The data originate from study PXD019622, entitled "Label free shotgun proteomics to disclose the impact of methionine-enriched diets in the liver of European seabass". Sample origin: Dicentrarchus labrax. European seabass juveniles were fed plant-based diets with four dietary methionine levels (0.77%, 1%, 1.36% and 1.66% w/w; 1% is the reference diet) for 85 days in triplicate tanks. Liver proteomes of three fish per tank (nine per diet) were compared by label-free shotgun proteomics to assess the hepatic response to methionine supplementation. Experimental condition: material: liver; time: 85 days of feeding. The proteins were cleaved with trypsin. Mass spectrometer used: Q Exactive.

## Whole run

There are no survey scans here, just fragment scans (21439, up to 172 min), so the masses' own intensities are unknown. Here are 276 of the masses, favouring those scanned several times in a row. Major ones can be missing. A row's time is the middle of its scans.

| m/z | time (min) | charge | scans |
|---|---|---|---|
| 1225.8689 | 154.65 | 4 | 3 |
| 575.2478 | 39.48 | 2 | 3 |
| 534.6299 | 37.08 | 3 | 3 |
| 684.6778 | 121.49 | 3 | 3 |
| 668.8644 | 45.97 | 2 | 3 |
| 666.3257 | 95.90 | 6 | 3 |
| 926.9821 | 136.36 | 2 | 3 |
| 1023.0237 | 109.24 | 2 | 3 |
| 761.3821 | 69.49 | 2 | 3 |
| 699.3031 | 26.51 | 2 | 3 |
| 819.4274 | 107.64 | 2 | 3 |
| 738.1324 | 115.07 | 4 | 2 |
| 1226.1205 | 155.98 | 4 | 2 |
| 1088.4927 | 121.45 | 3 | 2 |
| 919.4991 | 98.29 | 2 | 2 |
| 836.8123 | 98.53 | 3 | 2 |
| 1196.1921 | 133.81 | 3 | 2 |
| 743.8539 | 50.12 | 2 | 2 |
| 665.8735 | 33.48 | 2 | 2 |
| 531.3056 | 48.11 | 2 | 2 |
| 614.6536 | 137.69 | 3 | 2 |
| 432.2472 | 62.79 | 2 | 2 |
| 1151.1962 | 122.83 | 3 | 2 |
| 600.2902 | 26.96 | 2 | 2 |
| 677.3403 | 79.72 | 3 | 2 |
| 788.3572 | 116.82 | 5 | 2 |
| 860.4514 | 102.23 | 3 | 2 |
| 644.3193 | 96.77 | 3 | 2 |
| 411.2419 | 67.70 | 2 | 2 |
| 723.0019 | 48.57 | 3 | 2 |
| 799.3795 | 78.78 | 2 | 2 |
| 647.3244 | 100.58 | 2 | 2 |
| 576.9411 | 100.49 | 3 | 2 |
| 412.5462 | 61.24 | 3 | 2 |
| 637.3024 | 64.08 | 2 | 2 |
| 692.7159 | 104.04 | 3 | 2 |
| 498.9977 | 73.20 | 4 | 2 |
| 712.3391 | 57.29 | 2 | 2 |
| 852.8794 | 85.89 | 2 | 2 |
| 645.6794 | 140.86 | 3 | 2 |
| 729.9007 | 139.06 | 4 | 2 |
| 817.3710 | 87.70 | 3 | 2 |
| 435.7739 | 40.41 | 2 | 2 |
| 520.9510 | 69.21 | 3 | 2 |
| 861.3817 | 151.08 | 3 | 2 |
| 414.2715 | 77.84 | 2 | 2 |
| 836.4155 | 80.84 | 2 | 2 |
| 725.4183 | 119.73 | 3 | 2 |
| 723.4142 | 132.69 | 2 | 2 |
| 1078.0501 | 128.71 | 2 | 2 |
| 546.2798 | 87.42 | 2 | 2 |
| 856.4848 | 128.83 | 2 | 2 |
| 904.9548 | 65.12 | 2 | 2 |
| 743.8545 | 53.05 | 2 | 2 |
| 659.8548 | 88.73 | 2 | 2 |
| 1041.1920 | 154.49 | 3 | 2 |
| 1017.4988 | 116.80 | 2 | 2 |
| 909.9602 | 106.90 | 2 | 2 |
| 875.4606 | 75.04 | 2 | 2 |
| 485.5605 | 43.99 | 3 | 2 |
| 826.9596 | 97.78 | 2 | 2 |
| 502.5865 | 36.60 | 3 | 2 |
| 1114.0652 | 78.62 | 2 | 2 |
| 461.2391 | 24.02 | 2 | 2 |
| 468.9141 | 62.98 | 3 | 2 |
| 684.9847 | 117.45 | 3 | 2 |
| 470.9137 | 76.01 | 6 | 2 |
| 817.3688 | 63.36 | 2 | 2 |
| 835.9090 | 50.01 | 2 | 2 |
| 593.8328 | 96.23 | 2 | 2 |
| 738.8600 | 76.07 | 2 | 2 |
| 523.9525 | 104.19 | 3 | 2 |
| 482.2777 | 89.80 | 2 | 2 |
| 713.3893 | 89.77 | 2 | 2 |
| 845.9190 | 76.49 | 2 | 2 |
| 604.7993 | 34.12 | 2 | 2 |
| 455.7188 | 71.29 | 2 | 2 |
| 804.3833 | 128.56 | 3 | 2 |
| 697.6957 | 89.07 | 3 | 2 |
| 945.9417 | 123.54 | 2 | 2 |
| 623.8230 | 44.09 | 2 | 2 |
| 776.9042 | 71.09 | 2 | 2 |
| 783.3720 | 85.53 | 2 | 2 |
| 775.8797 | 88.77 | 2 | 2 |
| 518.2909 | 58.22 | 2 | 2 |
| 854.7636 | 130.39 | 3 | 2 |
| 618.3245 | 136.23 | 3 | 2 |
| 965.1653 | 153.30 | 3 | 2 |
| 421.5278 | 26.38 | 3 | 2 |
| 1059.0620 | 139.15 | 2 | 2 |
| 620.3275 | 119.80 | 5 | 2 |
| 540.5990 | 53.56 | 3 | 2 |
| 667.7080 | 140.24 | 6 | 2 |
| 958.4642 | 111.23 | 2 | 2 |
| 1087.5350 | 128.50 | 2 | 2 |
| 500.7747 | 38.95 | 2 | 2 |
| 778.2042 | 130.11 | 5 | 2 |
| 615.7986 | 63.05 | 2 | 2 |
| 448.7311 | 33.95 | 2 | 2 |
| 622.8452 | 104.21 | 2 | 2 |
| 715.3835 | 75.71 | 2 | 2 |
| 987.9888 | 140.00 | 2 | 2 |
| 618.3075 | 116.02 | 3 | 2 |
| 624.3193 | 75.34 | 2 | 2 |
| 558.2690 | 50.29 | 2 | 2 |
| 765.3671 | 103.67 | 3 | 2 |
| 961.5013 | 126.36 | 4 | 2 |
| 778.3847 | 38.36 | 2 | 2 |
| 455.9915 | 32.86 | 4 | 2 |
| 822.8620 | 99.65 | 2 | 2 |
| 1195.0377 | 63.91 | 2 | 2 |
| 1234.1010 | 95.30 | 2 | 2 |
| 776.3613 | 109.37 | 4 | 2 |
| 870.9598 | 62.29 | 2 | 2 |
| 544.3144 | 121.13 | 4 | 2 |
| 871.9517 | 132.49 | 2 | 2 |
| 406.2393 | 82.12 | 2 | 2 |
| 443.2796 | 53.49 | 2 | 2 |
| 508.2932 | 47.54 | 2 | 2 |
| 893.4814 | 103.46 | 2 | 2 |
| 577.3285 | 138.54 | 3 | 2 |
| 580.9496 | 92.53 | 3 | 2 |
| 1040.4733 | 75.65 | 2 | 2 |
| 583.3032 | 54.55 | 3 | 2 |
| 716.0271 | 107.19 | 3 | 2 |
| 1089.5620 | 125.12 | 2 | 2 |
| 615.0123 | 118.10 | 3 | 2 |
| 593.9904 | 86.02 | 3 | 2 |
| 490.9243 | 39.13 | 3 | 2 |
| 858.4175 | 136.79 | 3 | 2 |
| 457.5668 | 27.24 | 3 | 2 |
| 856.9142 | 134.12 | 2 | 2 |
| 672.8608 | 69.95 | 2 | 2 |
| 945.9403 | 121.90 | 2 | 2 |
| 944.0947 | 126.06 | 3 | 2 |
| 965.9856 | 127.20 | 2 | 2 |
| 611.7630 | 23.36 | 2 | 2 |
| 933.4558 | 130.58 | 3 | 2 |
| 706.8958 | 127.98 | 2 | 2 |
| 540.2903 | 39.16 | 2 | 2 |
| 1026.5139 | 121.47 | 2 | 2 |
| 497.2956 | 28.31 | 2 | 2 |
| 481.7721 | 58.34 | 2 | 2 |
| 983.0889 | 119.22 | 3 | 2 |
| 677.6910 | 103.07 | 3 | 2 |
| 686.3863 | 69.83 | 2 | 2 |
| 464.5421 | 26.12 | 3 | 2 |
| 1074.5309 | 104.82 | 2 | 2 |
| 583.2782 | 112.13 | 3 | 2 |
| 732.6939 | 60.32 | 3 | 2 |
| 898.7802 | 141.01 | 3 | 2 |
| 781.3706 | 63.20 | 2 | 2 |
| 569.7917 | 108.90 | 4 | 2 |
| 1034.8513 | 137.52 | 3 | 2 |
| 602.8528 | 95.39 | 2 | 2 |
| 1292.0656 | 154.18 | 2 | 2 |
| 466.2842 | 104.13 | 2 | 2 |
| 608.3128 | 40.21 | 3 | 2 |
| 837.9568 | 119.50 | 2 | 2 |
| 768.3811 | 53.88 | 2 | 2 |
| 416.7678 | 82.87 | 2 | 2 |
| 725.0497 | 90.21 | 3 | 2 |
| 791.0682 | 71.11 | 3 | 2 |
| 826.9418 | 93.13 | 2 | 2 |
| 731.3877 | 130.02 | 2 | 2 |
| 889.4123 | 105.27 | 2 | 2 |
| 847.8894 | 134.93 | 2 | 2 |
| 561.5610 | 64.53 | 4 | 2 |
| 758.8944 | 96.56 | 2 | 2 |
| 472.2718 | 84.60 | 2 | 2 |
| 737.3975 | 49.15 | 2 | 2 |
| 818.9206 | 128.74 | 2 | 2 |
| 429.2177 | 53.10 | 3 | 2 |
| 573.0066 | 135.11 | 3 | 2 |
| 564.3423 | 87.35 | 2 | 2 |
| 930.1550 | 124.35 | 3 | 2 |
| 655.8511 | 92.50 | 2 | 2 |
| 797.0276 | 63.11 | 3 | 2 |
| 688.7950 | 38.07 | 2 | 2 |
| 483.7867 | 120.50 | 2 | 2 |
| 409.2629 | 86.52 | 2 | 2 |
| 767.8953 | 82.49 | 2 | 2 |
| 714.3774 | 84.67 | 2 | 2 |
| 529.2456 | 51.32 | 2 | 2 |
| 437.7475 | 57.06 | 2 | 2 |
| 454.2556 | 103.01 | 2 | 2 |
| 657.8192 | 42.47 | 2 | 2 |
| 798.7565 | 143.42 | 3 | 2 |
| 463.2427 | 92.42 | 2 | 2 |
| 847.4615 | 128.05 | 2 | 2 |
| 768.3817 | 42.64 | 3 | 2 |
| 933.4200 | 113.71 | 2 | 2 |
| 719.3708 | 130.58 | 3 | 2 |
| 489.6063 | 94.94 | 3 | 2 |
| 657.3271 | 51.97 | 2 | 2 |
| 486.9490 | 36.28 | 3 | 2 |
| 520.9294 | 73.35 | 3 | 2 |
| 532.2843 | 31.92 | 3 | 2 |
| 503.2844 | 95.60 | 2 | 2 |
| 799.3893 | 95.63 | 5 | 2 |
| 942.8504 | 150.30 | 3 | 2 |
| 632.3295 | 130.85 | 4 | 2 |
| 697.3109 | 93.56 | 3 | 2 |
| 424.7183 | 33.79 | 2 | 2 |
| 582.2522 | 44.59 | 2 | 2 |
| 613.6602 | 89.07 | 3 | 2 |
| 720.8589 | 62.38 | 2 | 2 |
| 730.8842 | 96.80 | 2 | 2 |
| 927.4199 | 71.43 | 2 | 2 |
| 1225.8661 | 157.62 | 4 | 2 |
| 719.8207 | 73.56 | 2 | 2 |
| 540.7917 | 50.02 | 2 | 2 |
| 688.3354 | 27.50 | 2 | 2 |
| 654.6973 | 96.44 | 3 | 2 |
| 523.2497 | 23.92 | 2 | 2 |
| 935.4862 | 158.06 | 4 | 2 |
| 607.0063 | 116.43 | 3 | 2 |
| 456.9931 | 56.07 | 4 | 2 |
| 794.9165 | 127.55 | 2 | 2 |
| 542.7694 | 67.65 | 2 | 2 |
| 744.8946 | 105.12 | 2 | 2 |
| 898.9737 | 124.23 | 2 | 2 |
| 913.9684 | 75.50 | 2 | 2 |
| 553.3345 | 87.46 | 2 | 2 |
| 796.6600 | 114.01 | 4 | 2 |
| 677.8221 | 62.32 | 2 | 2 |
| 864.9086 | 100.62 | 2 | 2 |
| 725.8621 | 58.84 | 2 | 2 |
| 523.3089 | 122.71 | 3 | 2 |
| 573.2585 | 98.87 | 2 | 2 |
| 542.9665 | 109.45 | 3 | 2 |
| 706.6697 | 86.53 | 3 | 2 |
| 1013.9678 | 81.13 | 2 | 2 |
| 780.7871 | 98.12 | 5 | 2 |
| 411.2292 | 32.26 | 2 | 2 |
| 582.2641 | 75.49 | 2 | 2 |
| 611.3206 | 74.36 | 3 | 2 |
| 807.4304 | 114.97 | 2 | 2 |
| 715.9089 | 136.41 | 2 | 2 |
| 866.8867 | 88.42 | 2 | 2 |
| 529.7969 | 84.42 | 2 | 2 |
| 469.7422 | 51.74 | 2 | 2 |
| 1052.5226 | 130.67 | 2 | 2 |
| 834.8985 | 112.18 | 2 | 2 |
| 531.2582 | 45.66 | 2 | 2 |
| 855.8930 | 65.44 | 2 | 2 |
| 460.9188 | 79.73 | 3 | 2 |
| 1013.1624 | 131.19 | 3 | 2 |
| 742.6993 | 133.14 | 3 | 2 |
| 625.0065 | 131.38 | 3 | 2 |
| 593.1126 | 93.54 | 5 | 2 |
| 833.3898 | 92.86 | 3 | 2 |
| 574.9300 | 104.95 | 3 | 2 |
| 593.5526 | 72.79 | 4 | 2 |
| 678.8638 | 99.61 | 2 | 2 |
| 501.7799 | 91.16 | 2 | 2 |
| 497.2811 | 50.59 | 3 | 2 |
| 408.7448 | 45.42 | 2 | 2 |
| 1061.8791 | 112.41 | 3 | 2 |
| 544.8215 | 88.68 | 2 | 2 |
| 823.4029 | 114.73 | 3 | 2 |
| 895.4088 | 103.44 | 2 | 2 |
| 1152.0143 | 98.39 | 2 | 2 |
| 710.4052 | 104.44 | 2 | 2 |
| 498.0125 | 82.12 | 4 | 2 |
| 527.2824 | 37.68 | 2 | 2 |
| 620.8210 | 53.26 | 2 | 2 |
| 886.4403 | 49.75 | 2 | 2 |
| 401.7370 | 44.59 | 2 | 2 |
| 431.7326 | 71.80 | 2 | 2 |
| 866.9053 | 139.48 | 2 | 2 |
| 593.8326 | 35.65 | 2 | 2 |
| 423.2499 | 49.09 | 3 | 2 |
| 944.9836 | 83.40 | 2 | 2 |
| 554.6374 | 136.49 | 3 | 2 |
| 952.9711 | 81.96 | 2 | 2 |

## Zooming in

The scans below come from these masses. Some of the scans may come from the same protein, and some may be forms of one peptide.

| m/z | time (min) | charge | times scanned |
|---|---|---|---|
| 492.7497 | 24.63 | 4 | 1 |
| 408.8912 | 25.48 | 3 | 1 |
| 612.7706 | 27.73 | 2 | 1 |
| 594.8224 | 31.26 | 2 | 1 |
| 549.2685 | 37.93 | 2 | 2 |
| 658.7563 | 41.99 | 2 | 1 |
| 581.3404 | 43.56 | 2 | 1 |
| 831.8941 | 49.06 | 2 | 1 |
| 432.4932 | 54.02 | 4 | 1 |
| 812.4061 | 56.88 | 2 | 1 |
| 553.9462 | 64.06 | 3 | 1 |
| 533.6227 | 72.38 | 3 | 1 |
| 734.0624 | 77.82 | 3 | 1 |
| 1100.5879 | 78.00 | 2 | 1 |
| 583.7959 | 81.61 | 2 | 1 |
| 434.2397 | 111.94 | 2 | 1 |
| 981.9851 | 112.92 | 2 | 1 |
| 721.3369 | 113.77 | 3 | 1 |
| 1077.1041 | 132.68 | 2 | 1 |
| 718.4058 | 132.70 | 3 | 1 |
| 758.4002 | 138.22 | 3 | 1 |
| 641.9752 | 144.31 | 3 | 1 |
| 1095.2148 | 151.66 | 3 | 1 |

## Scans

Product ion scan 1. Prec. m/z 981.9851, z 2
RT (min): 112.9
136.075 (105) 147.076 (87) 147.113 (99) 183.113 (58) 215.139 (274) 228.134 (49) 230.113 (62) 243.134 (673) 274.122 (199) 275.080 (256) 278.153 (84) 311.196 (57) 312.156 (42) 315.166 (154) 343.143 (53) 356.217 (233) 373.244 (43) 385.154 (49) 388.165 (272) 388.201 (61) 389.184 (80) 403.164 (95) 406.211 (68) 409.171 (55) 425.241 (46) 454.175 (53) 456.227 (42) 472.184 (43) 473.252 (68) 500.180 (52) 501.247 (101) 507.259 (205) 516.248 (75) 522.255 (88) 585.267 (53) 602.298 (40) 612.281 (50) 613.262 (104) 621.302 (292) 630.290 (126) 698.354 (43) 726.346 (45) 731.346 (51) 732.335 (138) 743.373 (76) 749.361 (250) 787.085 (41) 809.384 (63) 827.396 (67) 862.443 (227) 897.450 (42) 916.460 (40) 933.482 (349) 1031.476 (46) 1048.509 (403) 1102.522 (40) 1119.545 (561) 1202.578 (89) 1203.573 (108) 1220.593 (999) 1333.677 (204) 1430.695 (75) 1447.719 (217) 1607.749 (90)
Peptide call: LELC[Carbamidomethyl]NLTADALQNTQMK
Reliability: 99%
Protein: Calpain-1 catalytic subunit (capn1, A0A8C4HFM4)
What each peak is: {"147.113": "y1", "215.139": "a2", "228.134": "internal-NL", "230.113": "internal-TQ", "243.134": "b2", "274.122": "internal-LC[Carbamidomethyl]", "275.080": "internal-C[Carbamidomethyl]N", "278.153": "y2", "356.217": "b3", "385.154": "internal-ELC[Carbamidomethyl]-H2O", "388.165": "internal-LC[Carbamidomethyl]N", "388.201": "y3-H2O", "389.184": "y3-NH3", "403.164": "internal-ELC[Carbamidomethyl]", "406.211": "y3", "501.247": "internal-LC[Carbamidomethyl]NL", "507.259": "y4", "516.248": "b4", "602.298": "a5", "612.281": "b5-H2O", "613.262": "b5-NH3", "621.302": "y5", "630.290": "b5", "726.346": "b6-NH3", "731.346": "y6-H2O", "732.335": "y6-NH3", "743.373": "b6", "749.361": "y6", "827.396": "b7-NH3", "862.443": "y7", "897.450": "b8-H2O", "916.460": "y8-NH3", "933.482": "y8", "1031.476": "y9-NH3", "1048.509": "y9", "1102.522": "y10-NH3", "1119.545": "y10", "1202.578": "y11-H2O", "1203.573": "y11-NH3", "1220.593": "y11", "1333.677": "y12", "1430.695": "y13-NH3", "1447.719": "y13", "1607.749": "y14"}

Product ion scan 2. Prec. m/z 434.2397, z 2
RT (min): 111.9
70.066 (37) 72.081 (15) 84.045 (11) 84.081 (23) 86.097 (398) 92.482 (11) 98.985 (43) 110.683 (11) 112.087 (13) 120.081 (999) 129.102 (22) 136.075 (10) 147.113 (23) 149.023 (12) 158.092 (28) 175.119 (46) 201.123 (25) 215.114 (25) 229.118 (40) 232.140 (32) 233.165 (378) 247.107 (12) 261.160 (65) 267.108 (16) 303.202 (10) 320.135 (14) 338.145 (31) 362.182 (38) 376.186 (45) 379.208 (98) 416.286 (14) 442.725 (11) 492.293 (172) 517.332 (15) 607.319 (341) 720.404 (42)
Peptide call: FLDLFGR
Reliability: 99%
Protein: Zgc:162297 (zgc:162297, A0A8P4G5M6)
What each peak is: {"86.097": "imm L/I", "112.087": "imm R-NH3", "120.081": "imm F", "158.092": "y1-NH3", "175.119": "y1", "201.123": "internal-LD-CO", "215.114": "y2-NH3", "229.118": "internal-LD", "232.140": "y2", "233.165": "a2", "261.160": "b2", "362.182": "y3-NH3", "376.186": "b3", "379.208": "y3", "492.293": "y4", "607.319": "y5", "720.404": "y6"}

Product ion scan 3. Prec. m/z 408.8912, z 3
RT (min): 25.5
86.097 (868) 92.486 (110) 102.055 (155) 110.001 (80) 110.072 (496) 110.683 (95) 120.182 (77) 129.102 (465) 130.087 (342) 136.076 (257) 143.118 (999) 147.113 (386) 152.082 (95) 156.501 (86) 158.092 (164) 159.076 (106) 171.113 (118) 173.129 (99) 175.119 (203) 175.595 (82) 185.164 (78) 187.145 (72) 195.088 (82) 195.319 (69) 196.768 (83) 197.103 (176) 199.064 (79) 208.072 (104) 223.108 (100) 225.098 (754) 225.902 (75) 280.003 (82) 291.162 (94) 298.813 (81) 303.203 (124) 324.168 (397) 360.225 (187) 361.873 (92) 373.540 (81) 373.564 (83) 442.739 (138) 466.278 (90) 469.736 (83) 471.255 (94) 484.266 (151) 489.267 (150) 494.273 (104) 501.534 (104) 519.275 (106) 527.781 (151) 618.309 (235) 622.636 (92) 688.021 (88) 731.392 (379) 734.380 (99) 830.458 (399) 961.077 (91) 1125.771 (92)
Peptide call: AVSHVLEEGGVK
Reliability: 99%
Protein: Neuronal-specific septin-3 (A0A8P4KMV9)
What each peak is: {"86.097": "imm L/I", "102.055": "imm E", "110.072": "imm H", "129.102": "y1-H2O", "130.087": "y1-NH3", "143.118": "a2", "147.113": "y1", "171.113": "b2", "197.103": "internal-SH-CO", "225.098": "internal-SH", "303.203": "y3", "324.168": "internal-VSH", "360.225": "y4", "466.278": "a5", "471.255": "y5-H2O", "484.266": "y9++", "489.267": "y5", "494.273": "b5", "527.781": "y10++", "618.309": "y6", "731.392": "y7", "830.458": "y8"}

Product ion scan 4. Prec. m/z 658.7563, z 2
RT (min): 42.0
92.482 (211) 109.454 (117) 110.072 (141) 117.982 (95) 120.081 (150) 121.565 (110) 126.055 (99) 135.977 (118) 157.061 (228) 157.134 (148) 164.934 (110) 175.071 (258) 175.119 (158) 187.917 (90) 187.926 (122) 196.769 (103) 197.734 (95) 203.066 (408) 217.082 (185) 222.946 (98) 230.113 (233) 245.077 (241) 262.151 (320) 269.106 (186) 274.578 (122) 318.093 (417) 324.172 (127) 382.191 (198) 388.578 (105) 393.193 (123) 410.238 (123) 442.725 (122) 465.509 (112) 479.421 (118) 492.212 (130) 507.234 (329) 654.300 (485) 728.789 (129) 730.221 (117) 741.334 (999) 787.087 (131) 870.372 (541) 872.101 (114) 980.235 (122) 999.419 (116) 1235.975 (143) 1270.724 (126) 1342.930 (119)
Peptide call: SDDEESFNMSR
Reliability: 99%
Protein: Cystathionine beta-synthase (LOC127378551, A0A8C4F3S7)
What each peak is: {"120.081": "imm F", "175.071": "a2", "175.119": "y1", "203.066": "b2", "217.082": "internal-ES", "245.077": "internal-DE", "262.151": "y2", "318.093": "b3", "393.193": "y3", "507.234": "y4", "654.300": "y5", "741.334": "y6", "870.372": "y7", "999.419": "y8"}

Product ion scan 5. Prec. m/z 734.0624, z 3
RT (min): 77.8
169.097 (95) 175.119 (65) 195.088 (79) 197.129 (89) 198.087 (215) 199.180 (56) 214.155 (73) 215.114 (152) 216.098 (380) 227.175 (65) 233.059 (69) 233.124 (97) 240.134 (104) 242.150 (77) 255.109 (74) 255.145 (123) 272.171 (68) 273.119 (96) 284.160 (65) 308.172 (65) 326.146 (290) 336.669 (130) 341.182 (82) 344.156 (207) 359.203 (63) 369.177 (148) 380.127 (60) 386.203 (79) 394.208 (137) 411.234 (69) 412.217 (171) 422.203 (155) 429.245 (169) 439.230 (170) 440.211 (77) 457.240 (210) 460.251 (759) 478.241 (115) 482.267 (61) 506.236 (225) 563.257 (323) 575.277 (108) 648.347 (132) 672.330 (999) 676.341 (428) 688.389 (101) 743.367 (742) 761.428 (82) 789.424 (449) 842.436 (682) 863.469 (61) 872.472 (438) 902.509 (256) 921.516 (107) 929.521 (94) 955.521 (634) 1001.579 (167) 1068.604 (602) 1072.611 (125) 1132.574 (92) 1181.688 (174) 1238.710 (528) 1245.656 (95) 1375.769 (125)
Peptide call: AGSQLPAAEHGIIIVAPDTSPR
Reliability: 99%
Protein: S-formylglutathione hydrolase (esd, A0A8P4K8E5)
What each peak is: {"169.097": "internal-PA", "175.119": "y1", "195.088": "internal-HG", "198.087": "b3-H2O", "199.180": "internal-II-CO", "214.155": "internal-QL-CO", "216.098": "b3", "227.175": "internal-II", "240.134": "internal-PAA", "242.150": "internal-QL", "255.109": "internal-GSQ-H2O", "255.145": "y2-NH3", "272.171": "y2", "273.119": "internal-GSQ", "308.172": "internal-HGI", "326.146": "b4-H2O", "336.669": "y6++", "344.156": "b4", "359.203": "y3", "369.177": "internal-PAAE", "386.203": "internal-GSQL", "429.245": "a5", "439.230": "b5-H2O", "440.211": "b5-NH3", "457.240": "b5", "460.251": "y4", "506.236": "internal-PAAEH", "563.257": "internal-PAAEHG", "575.277": "y5", "672.330": "y6", "688.389": "y13++", "743.367": "y7", "842.436": "y8", "863.469": "y17-H2O++", "872.472": "y17++", "955.521": "y9", "1068.604": "y10", "1132.574": "b12", "1181.688": "y11", "1238.710": "y12", "1245.656": "b13", "1375.769": "y13"}

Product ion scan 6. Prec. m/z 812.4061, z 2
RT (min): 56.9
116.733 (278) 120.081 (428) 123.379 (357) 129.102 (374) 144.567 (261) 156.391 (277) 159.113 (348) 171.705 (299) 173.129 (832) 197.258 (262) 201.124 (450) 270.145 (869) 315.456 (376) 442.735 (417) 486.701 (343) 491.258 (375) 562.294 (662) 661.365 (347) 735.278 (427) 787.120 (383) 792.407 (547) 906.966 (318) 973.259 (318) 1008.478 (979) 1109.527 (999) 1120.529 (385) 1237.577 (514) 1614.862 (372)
Peptide call: SISVQTSEMVATNTR
Reliability: 99%
Protein: Bridge-like lipid transfer protein family member 3B (bltp3b, A0A8C4IVL5)
What each peak is: {"173.129": "a2", "201.124": "b2", "270.145": "b3-H2O", "491.258": "y4", "562.294": "y5", "661.365": "y6", "792.407": "y7", "1008.478": "y9", "1109.527": "y10", "1237.577": "y11"}

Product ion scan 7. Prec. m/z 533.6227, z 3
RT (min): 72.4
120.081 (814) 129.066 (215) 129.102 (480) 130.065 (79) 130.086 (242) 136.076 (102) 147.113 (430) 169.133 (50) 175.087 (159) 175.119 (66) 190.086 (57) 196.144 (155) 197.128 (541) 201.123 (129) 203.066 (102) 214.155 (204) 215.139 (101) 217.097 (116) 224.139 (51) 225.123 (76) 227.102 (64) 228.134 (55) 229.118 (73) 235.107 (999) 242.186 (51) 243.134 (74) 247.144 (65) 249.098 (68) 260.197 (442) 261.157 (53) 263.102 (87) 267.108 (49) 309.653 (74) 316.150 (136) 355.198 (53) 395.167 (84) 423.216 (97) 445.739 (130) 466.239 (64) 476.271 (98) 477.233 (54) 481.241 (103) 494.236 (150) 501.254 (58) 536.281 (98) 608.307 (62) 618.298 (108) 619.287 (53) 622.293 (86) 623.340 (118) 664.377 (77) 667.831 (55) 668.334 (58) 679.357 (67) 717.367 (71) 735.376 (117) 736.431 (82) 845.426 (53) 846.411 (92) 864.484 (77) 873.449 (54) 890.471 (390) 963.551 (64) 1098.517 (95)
Peptide call: QIGAEHVQIFTDIK
Reliability: 99%
Protein: Zgc:162297 (zgc:162297, A0A8P4G5M6)
What each peak is: {"120.081": "imm F", "129.102": "y1-H2O", "130.086": "y1-NH3", "147.113": "y1", "214.155": "a2", "224.139": "b2-H2O", "225.123": "b2-NH3", "242.186": "y2-H2O", "260.197": "y2", "309.653": "b6-H2O++", "395.167": "internal-GAEH", "423.216": "b8-H2O++", "476.271": "y4", "477.233": "internal-IFTD", "481.241": "b5-H2O", "494.236": "internal-EHVQ", "618.298": "b6-H2O", "619.287": "b6-NH3", "623.340": "y5", "679.357": "y12++", "717.367": "b7-H2O", "735.376": "b7", "845.426": "b8-H2O", "846.411": "b8-NH3", "864.484": "y7", "963.551": "y8"}

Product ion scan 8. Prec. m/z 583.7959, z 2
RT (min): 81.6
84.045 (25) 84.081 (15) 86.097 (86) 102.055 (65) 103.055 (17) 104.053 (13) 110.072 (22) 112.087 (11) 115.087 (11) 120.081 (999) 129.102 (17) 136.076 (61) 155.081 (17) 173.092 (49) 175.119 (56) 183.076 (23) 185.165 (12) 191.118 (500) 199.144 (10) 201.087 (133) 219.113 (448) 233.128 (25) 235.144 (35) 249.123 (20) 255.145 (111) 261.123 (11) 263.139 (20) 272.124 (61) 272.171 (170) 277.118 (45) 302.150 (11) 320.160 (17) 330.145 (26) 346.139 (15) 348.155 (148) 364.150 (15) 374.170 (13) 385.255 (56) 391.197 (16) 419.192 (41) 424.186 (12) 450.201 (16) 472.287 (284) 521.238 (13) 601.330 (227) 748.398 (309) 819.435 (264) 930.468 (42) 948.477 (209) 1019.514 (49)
Peptide call: FAEAFESLPR
Reliability: 99%
Protein: T-complex protein 1 subunit theta (cct8, A0A8C4F819)
What each peak is: {"84.045": "imm E-H2O", "86.097": "imm L/I", "102.055": "imm E", "112.087": "imm R-NH3", "120.081": "imm F", "173.092": "internal-AE-CO", "175.119": "y1", "183.076": "internal-AE-H2O", "191.118": "a2", "201.087": "internal-AE", "219.113": "b2", "249.123": "internal-FE-CO", "255.145": "y2-NH3", "272.124": "internal-AEA", "272.171": "y2", "277.118": "internal-FE", "320.160": "a3", "330.145": "b3-H2O", "346.139": "internal-FES-H2O", "348.155": "b3", "364.150": "internal-FES", "385.255": "y3", "391.197": "a4", "419.192": "b4", "472.287": "y4", "601.330": "y5", "748.398": "y6", "819.435": "y7", "930.468": "y8-H2O", "948.477": "y8", "1019.514": "y9"}

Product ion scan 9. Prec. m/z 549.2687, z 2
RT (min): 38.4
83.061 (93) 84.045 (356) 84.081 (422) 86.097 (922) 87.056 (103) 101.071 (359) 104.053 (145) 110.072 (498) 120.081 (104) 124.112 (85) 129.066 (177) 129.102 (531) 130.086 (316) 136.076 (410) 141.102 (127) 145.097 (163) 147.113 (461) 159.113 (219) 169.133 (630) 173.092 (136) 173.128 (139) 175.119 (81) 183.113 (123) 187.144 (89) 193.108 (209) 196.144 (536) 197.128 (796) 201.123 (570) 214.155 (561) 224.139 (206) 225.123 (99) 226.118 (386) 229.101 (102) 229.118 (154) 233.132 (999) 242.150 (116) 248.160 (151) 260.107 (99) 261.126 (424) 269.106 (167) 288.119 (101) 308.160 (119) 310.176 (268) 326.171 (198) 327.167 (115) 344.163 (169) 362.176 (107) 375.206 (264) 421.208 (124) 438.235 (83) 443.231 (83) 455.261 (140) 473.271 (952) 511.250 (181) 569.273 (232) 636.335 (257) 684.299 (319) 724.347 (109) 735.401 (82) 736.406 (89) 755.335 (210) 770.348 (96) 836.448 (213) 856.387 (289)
Peptide call: QITADMQYK
Reliability: 99%
Protein: ADP/ATP translocase (si:dkey-251i10.1, A0A8P4FVG4)
What each peak is: {"84.045": "imm Q-NH3", "84.081": "imm K-NH3", "86.097": "imm L/I", "101.071": "a1", "104.053": "imm M", "129.102": "y1-H2O", "130.086": "y1-NH3", "136.076": "imm Y", "147.113": "y1", "214.155": "a2", "224.139": "b2-H2O", "225.123": "b2-NH3", "242.150": "b2", "288.119": "internal-TAD", "310.176": "y2", "326.171": "b3-NH3", "421.208": "y3-NH3", "438.235": "y3", "511.250": "b5-H2O", "569.273": "y4", "684.299": "y5", "755.335": "y6", "770.348": "b7-H2O", "856.387": "y7"}
Probable co-eluting peptide: M[Oxidation]LTVYPQTK/2 at m/z 548.79, with y2 248.160, b2 261.126, b3 362.176, y4 473.271, y5 636.335, y6 735.401, y7 836.448

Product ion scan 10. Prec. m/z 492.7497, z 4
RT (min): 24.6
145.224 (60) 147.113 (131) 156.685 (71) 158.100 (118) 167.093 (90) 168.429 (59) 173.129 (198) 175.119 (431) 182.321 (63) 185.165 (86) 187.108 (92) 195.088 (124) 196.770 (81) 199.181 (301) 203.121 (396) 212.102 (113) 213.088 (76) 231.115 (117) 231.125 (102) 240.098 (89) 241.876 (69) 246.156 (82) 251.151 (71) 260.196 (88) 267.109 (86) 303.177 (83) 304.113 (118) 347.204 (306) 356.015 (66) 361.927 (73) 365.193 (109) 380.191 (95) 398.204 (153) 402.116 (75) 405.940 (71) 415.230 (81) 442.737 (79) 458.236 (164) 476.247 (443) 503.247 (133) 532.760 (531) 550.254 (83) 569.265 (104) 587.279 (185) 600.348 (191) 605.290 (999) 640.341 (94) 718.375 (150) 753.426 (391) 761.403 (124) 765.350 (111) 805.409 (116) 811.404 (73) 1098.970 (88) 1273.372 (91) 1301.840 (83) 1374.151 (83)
Peptide call: KHSSHALTSDVSIEETAR
Reliability: 99%
Protein: Zgc:162297 (zgc:162297, A0A8P4G5M6)
What each peak is: {"175.119": "y1", "187.108": "internal-VS", "212.102": "b4-NH3++", "246.156": "y2", "304.113": "internal-TSD", "347.204": "y3", "458.236": "y4-H2O", "476.247": "y4", "532.760": "b10++", "587.279": "y5-H2O", "605.290": "y5", "718.375": "y6", "761.403": "b7", "805.409": "y7"}

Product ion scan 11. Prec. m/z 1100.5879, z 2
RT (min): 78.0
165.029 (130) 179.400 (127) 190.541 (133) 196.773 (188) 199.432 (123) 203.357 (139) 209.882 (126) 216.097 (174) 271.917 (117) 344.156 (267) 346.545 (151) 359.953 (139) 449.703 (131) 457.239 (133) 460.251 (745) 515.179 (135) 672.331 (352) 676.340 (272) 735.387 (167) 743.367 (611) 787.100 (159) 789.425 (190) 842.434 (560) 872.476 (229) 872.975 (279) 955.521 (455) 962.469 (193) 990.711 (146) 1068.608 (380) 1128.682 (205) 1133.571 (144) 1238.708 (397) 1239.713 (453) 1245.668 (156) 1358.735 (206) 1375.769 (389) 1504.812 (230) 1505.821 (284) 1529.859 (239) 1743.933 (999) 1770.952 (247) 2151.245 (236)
Same neutral mass as scan 5, in a different charge state and at about the same time. Recurring here: scan 5's y6, y7, y8, y9, y10, y12, y13 and y17++.
Peptide call: AGSQLPAAEHGIIIVAPDTSPR
Reliability: 99%
Protein: S-formylglutathione hydrolase (esd, A0A8P4K8E5)
What each peak is: {"216.097": "b3", "344.156": "b4", "457.239": "b5", "460.251": "y4", "672.331": "y6", "743.367": "y7", "842.434": "y8", "872.476": "y17++", "872.975": "y17++ M+1", "955.521": "y9", "962.469": "b10", "1068.608": "y10", "1238.708": "y12", "1239.713": "y12 M+1", "1245.668": "b13", "1358.735": "b14", "1375.769": "y13", "1504.812": "y14", "1505.821": "y14 M+1", "1743.933": "y17"}

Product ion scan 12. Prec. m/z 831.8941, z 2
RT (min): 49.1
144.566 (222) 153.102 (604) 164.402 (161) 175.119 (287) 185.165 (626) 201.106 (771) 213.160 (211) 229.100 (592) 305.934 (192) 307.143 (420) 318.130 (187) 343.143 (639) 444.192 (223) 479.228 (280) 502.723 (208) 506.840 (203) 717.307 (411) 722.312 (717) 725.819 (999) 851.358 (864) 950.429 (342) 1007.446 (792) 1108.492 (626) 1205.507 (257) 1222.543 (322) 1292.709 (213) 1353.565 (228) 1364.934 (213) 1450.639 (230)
Peptide call: VLPMNTGVEGGETAC[Carbamidomethyl]K
Reliability: 99%
Protein: Ornithine aminotransferase (oat, A0A8C4DZL8)
What each peak is: {"185.165": "a2", "201.106": "internal-PM-CO", "213.160": "b2", "229.100": "internal-PM", "307.143": "y2", "343.143": "internal-PMN", "444.192": "internal-PMNT", "479.228": "y4", "717.307": "y14-NH3++", "722.312": "y7", "725.819": "y14++", "851.358": "y8", "950.429": "y9", "1007.446": "y10", "1108.492": "y11", "1205.507": "y12-NH3", "1222.543": "y12", "1353.565": "y13", "1450.639": "y14"}

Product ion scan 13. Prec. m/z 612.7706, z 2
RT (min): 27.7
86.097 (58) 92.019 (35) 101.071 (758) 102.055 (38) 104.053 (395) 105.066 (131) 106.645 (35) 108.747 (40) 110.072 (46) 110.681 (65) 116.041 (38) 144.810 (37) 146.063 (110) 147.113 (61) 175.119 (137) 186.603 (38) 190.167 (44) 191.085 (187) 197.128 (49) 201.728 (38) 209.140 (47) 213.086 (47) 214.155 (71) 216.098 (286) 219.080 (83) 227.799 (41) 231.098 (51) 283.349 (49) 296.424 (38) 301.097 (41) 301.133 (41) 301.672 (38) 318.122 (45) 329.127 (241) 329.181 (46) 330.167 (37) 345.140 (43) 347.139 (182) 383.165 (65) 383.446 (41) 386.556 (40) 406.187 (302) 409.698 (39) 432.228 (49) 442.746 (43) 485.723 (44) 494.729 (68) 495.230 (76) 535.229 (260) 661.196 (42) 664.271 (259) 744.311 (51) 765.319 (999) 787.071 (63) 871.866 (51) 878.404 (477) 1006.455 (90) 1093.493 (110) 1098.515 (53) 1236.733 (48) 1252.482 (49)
Peptide call: MSQITEEAC[Carbamidomethyl]R
Reliability: 99%
Protein: Zgc:162297 (zgc:162297, A0A8P4G5M6)
What each peak is: {"86.097": "imm L/I", "101.071": "imm Q", "102.055": "imm E", "104.053": "imm M", "175.119": "y1", "191.085": "a2", "213.086": "internal-TE-H2O", "216.098": "internal-SQ", "219.080": "b2", "231.098": "internal-TE", "318.122": "y2-NH3", "329.127": "b3-H2O", "329.181": "internal-SQI", "347.139": "b3", "383.165": "y6++", "406.187": "y3", "494.729": "y8-H2O++", "495.230": "y8-H2O++ M+1", "535.229": "y4", "664.271": "y5", "765.319": "y6", "878.404": "y7", "1006.455": "y8", "1093.493": "y9"}

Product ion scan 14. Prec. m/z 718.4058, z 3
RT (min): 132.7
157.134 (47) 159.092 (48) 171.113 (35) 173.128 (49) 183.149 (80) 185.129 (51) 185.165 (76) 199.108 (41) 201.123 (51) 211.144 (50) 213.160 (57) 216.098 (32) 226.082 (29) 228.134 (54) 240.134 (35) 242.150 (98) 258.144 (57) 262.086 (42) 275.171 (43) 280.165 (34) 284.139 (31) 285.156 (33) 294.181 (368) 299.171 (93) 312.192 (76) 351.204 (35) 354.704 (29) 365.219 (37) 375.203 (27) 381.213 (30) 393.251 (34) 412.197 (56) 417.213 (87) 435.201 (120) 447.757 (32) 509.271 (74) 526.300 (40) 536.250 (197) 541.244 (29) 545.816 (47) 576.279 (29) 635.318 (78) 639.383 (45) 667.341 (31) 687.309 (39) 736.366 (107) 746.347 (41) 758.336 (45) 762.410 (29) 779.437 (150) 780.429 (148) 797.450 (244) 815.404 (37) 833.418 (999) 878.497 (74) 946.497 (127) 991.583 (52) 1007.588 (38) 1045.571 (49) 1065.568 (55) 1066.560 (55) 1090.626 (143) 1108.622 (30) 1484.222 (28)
Peptide call: LQGLNLSAPLTVLPTVTC[Carbamidomethyl]QK
Reliability: 99%
Protein: Cystathionine beta-synthase (LOC127378551, A0A8C4F3S7)
What each peak is: {"171.113": "internal-GL", "173.128": "internal-LS-CO", "183.149": "internal-PL-CO", "185.165": "internal-VL-CO", "199.108": "internal-PT", "201.123": "internal-LS", "211.144": "internal-PL", "213.160": "internal-VL", "228.134": "internal-LN", "242.150": "b2", "258.144": "y2-NH3", "262.086": "internal-TC[Carbamidomethyl]", "275.171": "y2", "285.156": "internal-GLN", "294.181": "internal-PLT-H2O", "299.171": "b3", "312.192": "internal-PLT", "417.213": "y7++", "435.201": "y3", "509.271": "b5-NH3", "526.300": "b5", "536.250": "y4", "635.318": "y5", "639.383": "b6", "687.309": "internal-PTVTC[Carbamidomethyl]Q", "736.366": "y6", "779.437": "b8-H2O", "780.429": "b8-NH3", "797.450": "b8", "815.404": "y7-H2O", "833.418": "y7", "946.497": "y8", "1007.588": "b10", "1045.571": "y9", "1090.626": "b11-H2O"}

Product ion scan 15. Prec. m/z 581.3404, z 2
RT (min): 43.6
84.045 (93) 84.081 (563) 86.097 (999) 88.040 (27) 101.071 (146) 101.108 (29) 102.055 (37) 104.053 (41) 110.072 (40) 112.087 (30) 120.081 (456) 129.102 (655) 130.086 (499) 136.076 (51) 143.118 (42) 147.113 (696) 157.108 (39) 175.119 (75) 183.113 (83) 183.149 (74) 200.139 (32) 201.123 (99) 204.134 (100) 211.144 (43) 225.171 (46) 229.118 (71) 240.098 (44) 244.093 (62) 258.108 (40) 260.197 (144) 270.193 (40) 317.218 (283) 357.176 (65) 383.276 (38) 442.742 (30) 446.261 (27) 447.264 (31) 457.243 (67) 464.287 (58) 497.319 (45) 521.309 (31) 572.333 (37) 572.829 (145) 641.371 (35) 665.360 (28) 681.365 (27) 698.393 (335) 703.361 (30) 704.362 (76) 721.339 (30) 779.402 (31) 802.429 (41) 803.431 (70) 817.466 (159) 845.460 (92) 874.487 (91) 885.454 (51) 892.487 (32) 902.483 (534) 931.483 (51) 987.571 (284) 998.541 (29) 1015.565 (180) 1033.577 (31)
Peptide call: RIINSGGFGLK
Reliability: 99%
Protein: Mitochondrial 2-oxodicarboxylate carrier (slc25a21, A0A8P4FWY8)
What each peak is: {"84.081": "imm K-NH3", "86.097": "imm L/I", "101.108": "imm K", "112.087": "imm R-NH3", "120.081": "imm F", "129.102": "y1-H2O", "130.086": "y1-NH3", "147.113": "y1", "260.197": "y2", "270.193": "b2", "317.218": "y3", "383.276": "b3", "442.742": "b9-H2O++", "447.264": "y4-NH3", "464.287": "y4", "497.319": "b4", "521.309": "y5", "572.333": "precursor-H2O++", "572.829": "precursor-NH3++", "641.371": "b6", "665.360": "y7", "681.365": "b7-NH3", "698.393": "b7", "779.402": "y8", "817.466": "a8", "845.460": "b8", "874.487": "a9", "885.454": "b9-NH3", "892.487": "y9", "902.483": "b9", "987.571": "a10", "998.541": "b10-NH3", "1015.565": "b10"}

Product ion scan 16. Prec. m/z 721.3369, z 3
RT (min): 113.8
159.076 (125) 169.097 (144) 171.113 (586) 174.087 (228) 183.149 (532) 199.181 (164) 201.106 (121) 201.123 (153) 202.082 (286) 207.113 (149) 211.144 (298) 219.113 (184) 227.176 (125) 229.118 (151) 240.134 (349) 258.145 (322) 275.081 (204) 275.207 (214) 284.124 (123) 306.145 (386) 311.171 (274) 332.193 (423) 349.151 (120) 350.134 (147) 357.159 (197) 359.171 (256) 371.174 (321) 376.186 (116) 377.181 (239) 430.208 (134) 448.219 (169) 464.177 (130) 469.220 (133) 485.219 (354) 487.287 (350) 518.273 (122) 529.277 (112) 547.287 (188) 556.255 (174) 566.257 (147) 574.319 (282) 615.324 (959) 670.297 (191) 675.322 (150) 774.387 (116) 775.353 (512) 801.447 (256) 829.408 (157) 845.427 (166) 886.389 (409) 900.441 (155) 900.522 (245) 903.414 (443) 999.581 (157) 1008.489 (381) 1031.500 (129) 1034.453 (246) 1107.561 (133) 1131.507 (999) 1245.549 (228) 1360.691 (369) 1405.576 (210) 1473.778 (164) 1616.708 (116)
Peptide call: AVSAFAPIC[Carbamidomethyl]NPMQC[Carbamidomethyl]PWGQK
Reliability: 99%
Protein: S-formylglutathione hydrolase (esd, A0A8P4K8E5)
What each peak is: {"159.076": "internal-SA", "169.097": "internal-AP", "171.113": "b2", "183.149": "internal-PI-CO", "211.144": "internal-PI", "219.113": "internal-AF", "240.134": "b3-H2O", "258.145": "b3", "275.081": "internal-C[Carbamidomethyl]N", "306.145": "internal-SAF", "311.171": "b4-H2O", "332.193": "y3", "357.159": "internal-PMQ", "371.174": "internal-PIC[Carbamidomethyl]", "377.181": "internal-SAFA", "469.220": "internal-PWGQ", "485.219": "internal-PIC[Carbamidomethyl]N", "518.273": "y4", "529.277": "b6-H2O", "547.287": "b6", "566.257": "y9++", "615.324": "y5", "775.353": "y6", "886.389": "y7-NH3", "903.414": "y7", "1031.500": "b10", "1034.453": "y8", "1131.507": "y9", "1245.549": "y10", "1405.576": "y11"}

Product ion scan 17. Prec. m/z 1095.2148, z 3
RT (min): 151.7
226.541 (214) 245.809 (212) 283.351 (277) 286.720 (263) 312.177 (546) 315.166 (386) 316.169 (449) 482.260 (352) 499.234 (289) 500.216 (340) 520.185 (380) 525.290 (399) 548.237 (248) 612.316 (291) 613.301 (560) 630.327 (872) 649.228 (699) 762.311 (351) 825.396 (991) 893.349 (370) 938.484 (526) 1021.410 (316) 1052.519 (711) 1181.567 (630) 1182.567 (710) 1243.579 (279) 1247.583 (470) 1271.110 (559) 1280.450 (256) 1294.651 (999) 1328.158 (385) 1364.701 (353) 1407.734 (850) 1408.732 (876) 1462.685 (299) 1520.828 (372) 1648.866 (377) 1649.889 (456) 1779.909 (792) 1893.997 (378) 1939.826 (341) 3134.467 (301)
Peptide call: ALMSNILPFC[Carbamidomethyl]DEIMQLLLENLGNENVHR
Reliability: 99%
Protein: Importin N-terminal domain-containing protein (A0A8C4GGJ0)
What each peak is: {"312.177": "y2", "315.166": "internal-SNI", "316.169": "b3", "499.234": "b5-H2O", "500.216": "b5-NH3", "520.185": "internal-PFC[Carbamidomethyl]D", "525.290": "y4", "612.316": "b6-H2O", "613.301": "b6-NH3", "630.327": "b6", "649.228": "internal-PFC[Carbamidomethyl]DE", "762.311": "internal-PFC[Carbamidomethyl]DEI", "825.396": "y7", "938.484": "y8", "1052.519": "y9", "1181.567": "y10", "1182.567": "y10 M+1", "1271.110": "y21++", "1294.651": "y11", "1407.734": "y12", "1408.732": "y12 M+1", "1520.828": "y13", "1648.866": "y14", "1779.909": "y15"}

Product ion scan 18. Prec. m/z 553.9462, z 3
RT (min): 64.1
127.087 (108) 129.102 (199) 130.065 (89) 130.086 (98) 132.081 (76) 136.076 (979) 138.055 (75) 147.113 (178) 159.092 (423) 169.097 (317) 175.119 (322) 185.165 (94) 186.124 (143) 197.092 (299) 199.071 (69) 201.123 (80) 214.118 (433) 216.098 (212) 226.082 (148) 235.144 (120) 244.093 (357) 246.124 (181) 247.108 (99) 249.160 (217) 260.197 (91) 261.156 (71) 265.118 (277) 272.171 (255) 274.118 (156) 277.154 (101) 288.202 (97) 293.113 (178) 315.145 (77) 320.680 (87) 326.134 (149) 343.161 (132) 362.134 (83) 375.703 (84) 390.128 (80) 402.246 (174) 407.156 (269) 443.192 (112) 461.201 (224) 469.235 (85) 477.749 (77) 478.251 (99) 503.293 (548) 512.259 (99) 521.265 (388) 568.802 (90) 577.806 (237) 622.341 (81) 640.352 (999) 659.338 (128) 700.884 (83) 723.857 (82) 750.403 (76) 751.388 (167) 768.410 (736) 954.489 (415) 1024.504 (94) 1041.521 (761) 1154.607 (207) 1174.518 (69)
Peptide call: not identified

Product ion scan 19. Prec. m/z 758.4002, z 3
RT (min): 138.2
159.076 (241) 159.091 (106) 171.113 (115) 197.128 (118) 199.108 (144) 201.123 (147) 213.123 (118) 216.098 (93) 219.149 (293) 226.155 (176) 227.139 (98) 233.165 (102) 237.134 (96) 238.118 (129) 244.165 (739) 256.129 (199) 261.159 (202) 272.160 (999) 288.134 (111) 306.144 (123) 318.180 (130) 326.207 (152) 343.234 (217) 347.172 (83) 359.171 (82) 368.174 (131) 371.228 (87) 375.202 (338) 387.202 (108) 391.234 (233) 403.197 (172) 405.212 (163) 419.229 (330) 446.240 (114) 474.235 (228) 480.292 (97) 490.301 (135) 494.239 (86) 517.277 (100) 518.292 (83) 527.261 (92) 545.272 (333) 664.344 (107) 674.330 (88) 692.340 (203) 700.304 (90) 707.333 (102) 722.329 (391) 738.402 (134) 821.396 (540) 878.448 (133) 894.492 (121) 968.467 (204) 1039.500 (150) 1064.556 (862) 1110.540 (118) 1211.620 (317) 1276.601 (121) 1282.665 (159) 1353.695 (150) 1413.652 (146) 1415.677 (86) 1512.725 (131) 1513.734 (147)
Peptide call: TGIFVPTGFAAFPNELMHVPK
Reliability: 99%
Protein: Epoxide hydrolase (ephx5, A0A8C4D8I4)
What each peak is: {"159.076": "b2", "171.113": "internal-GI", "197.128": "internal-VP", "199.108": "internal-PT", "226.155": "y2-H2O", "227.139": "y2-NH3", "233.165": "internal-IF-CO", "237.134": "internal-HV", "238.118": "internal-PTG-H2O", "244.165": "y2", "256.129": "internal-PTG", "261.159": "internal-IF", "272.160": "b3", "288.134": "internal-TGF-H2O", "306.144": "internal-TGF", "318.180": "internal-GIF", "326.207": "y3-NH3", "343.234": "y3", "347.172": "internal-GFAA", "359.171": "internal-FPN", "368.174": "internal-MHV", "387.202": "internal-AAFP", "391.234": "a4", "403.197": "internal-PTGF", "419.229": "b4", "474.235": "internal-PTGFA", "480.292": "y4", "490.301": "a5", "518.292": "b5", "545.272": "internal-PTGFAA", "722.329": "internal-PNELMH", "878.448": "y16++", "1064.556": "y9", "1211.620": "y10", "1282.665": "y11", "1353.695": "y12"}

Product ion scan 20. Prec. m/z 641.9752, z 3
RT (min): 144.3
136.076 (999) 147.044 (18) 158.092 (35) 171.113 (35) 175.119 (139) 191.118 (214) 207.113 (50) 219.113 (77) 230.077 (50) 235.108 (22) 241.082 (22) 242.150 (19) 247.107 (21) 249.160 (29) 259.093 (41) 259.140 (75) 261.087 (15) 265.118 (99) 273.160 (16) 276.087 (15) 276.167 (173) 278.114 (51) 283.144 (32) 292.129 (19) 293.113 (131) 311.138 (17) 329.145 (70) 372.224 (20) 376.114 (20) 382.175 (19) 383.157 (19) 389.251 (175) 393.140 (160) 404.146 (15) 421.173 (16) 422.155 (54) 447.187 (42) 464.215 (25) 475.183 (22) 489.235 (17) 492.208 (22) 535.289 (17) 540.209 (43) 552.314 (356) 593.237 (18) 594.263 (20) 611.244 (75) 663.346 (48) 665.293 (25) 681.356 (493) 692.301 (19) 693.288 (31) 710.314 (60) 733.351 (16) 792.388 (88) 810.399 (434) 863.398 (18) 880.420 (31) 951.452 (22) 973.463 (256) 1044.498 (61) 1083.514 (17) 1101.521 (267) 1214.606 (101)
Peptide call: AFYNDVLGAYEEYITR
Reliability: 99%
Protein: Ornithine aminotransferase (oat, A0A8C4DZL8)
What each peak is: {"136.076": "imm Y", "158.092": "y1-NH3", "171.113": "internal-LG", "175.119": "y1", "191.118": "a2", "207.113": "internal-AY-CO", "219.113": "b2", "230.077": "internal-ND", "235.108": "internal-AY", "241.082": "internal-EE-H2O", "242.150": "internal-LGA", "259.093": "internal-EE", "259.140": "y2-NH3", "265.118": "internal-YE-CO", "276.167": "y2", "278.114": "internal-YN", "283.144": "internal-FY-CO", "292.129": "internal-GAY", "293.113": "internal-YE", "311.138": "internal-FY", "329.145": "internal-NDV", "372.224": "y3-NH3", "382.175": "b3", "389.251": "y3", "393.140": "internal-YND", "404.146": "internal-YEE-H2O", "421.173": "internal-GAYE", "422.155": "internal-YEE", "492.208": "internal-YNDV", "535.289": "y4-NH3", "540.209": "internal-FYND", "552.314": "y4", "593.237": "b5-H2O", "611.244": "b5", "663.346": "y5-H2O", "681.356": "y5", "692.301": "b6-H2O", "693.288": "b6-NH3", "710.314": "b6", "792.388": "y6-H2O", "810.399": "y6", "863.398": "b8-NH3", "880.420": "b8", "951.452": "b9", "973.463": "y7", "1044.498": "y8", "1083.514": "y9-H2O", "1101.521": "y9", "1214.606": "y10"}

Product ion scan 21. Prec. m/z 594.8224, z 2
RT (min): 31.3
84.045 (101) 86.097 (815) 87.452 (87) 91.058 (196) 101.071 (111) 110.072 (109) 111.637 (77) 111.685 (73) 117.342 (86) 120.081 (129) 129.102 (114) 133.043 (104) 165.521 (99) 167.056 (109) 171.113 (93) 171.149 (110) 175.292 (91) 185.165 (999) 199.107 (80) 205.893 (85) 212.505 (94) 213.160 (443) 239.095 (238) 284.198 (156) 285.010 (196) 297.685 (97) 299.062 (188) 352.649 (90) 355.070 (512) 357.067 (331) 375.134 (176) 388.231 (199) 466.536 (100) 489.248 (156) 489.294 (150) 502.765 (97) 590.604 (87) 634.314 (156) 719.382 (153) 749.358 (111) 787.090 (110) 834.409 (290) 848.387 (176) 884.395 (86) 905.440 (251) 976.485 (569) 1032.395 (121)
Peptide call: LVAADTEWRK
Reliability: 99%
Protein: Serine--tRNA ligase, cytoplasmic (sars1, A0A8P4GMJ5)
What each peak is: {"84.045": "imm E-H2O", "86.097": "imm L/I", "129.102": "y1-H2O", "171.113": "internal-VA", "185.165": "a2", "213.160": "b2", "284.198": "b3", "489.294": "y3", "719.382": "y5", "834.409": "y6", "905.440": "y7", "976.485": "y8"}

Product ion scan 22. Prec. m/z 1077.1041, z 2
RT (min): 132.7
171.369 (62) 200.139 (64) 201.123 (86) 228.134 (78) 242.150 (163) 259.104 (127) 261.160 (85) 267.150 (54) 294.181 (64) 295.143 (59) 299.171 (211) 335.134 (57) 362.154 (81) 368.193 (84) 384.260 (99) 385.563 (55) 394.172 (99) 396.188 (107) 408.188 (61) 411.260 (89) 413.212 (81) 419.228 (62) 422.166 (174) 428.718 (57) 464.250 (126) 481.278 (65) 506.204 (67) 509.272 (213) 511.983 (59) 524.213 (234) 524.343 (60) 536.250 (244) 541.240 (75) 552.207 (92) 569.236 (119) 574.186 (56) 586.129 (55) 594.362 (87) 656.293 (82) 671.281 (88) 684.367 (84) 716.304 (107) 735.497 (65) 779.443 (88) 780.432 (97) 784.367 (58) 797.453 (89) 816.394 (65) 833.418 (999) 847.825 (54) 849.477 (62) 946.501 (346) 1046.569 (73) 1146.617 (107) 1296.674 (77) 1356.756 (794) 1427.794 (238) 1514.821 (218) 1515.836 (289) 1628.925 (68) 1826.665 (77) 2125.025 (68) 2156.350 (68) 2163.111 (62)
Same neutral mass as scan 14, in a different charge state and at about the same time. Shared peaks include scan 14's b2, b3, b8, y4, y7 and y8.
Peptide call: LQGLNLSAPLTVLPTVTC[Carbamidomethyl]QK
Reliability: 90%
Protein: Cystathionine beta-synthase (LOC127378551, A0A8C4F3S7)
What each peak is: {"200.139": "internal-LN-CO", "201.123": "internal-LS", "228.134": "internal-LN", "242.150": "b2", "299.171": "b3", "411.260": "internal-PLTV", "413.212": "internal-QGLN", "509.272": "b5-NH3", "524.343": "internal-PLTVL", "536.250": "y4", "779.443": "b8-H2O", "780.432": "b8-NH3", "797.453": "b8", "816.394": "y7-NH3", "833.418": "y7", "946.501": "y8", "1146.617": "y10", "1356.756": "y12", "1427.794": "y13", "1514.821": "y14", "1515.836": "y14 M+1"}

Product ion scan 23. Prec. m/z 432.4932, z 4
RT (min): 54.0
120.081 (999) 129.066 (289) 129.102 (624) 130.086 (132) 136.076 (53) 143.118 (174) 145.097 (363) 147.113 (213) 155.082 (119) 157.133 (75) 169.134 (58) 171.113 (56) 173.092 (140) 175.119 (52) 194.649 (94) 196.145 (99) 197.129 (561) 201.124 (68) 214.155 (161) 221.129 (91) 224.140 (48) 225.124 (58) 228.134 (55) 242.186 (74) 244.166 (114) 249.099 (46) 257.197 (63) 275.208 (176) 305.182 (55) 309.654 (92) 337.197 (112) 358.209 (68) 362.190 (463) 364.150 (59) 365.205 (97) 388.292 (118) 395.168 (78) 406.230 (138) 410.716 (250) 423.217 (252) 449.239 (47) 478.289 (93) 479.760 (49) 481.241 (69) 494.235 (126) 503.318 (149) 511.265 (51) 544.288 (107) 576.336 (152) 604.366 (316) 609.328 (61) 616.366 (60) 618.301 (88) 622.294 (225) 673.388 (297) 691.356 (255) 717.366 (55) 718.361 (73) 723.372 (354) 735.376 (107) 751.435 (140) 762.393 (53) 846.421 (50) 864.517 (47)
Relative to scan 7, the neutral mass is about 128.10 Da heavier. Recurring here: that scan's b7 and y1. Shifted by that mass: that scan's y2 to 388.292 (y3 here), y4 to 604.366 (y5 here), y5 to 751.435 (y6 here).
Peptide call: QIGAEHVQIFTDIKK
Reliability: 99%
Protein: Zgc:162297 (zgc:162297, A0A8P4G5M6)
What each peak is: {"120.081": "imm F", "129.102": "y1-H2O", "130.086": "y1-NH3", "147.113": "y1", "194.649": "y3++", "214.155": "a2", "224.140": "b2-H2O", "225.124": "b2-NH3", "257.197": "y2-H2O", "275.208": "y2", "309.654": "b6-H2O++", "364.150": "internal-FTD", "388.292": "y3", "395.168": "internal-GAEH", "423.217": "b8-H2O++", "479.760": "b9-H2O++", "481.241": "b5-H2O", "494.235": "internal-EHVQ", "503.318": "y4", "604.366": "y5", "618.301": "b6-H2O", "717.366": "b7-H2O", "735.376": "b7", "751.435": "y6", "864.517": "y7"}
Probable co-eluting peptide: TAFWNPK/2 at m/z 432.22, with b2 173.092, y2 244.166, y3 358.209, y4 544.288, y5 691.356, y6 762.393

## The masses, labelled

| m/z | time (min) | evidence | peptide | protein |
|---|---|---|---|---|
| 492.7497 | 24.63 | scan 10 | KHSSHALTSDVSIEETAR | Zgc:162297 (A0A8P4G5M6) |
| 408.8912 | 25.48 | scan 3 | AVSHVLEEGGVK | Neuronal-specific septin-3 (A0A8P4KMV9) |
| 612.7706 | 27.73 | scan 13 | MSQITEEAC[Carbamidomethyl]R | Zgc:162297 (A0A8P4G5M6) |
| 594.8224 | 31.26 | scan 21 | LVAADTEWRK | sars1 |
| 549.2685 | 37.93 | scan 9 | QITADMQYK | si:dkey-251i10.1 |
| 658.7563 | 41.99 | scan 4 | SDDEESFNMSR | Cystathionine beta-synthase (A0A8C4F3S7) |
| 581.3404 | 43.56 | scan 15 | RIINSGGFGLK | slc25a21 |
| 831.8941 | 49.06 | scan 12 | VLPMNTGVEGGETAC[Carbamidomethyl]K | oat |
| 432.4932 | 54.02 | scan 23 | QIGAEHVQIFTDIKK | Zgc:162297 (A0A8P4G5M6) |
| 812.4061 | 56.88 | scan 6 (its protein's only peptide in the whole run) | SISVQTSEMVATNTR | bltp3b (rests on one peptide) |
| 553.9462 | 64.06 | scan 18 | unlabelled | - |
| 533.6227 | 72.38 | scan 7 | QIGAEHVQIFTDIK | Zgc:162297 (A0A8P4G5M6) |
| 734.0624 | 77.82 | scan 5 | AGSQLPAAEHGIIIVAPDTSPR | esd |
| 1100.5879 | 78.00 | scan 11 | AGSQLPAAEHGIIIVAPDTSPR | esd |
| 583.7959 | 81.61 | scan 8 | FAEAFESLPR | cct8 |
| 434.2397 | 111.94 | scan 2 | FLDLFGR | Zgc:162297 (A0A8P4G5M6) |
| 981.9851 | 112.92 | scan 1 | LELC[Carbamidomethyl]NLTADALQNTQMK | capn1 |
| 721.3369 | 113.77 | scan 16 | AVSAFAPIC[Carbamidomethyl]NPMQC[Carbamidomethyl]PWGQK | esd |
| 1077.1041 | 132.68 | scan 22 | LQGLNLSAPLTVLPTVTC[Carbamidomethyl]QK | Cystathionine beta-synthase (A0A8C4F3S7) |
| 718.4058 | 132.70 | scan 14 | LQGLNLSAPLTVLPTVTC[Carbamidomethyl]QK | Cystathionine beta-synthase (A0A8C4F3S7) |
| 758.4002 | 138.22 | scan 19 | TGIFVPTGFAAFPNELMHVPK | ephx5 |
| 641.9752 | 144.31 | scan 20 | AFYNDVLGAYEEYITR | oat |
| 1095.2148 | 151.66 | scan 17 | ALMSNILPFC[Carbamidomethyl]DEIMQLLLENLGNENVHR | Importin N-terminal domain-containing protein (A0A8C4GGJ0) |

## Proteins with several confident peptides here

- Scans 2, 7, 10, 13 and 23: 5 peptides of Zgc:162297 (zgc:162297, A0A8P4G5M6). These scans cover residues 3-9, 33-42 and 146-178 of its 268 residues.
- Scans 4, 14 and 22: 2 peptides of Cystathionine beta-synthase (LOC127378551, A0A8C4F3S7). These scans cover residues 355-365 and 443-462 of its 596 residues.
- Scans 5, 11 and 16: 2 peptides of S-formylglutathione hydrolase (esd, A0A8P4K8E5). These scans cover residues 77-98 and 180-198 of its 294 residues.
- Scans 12 and 20: 2 peptides of Ornithine aminotransferase (oat, A0A8C4DZL8). These scans cover residues 119-134 and 141-156 of its 444 residues.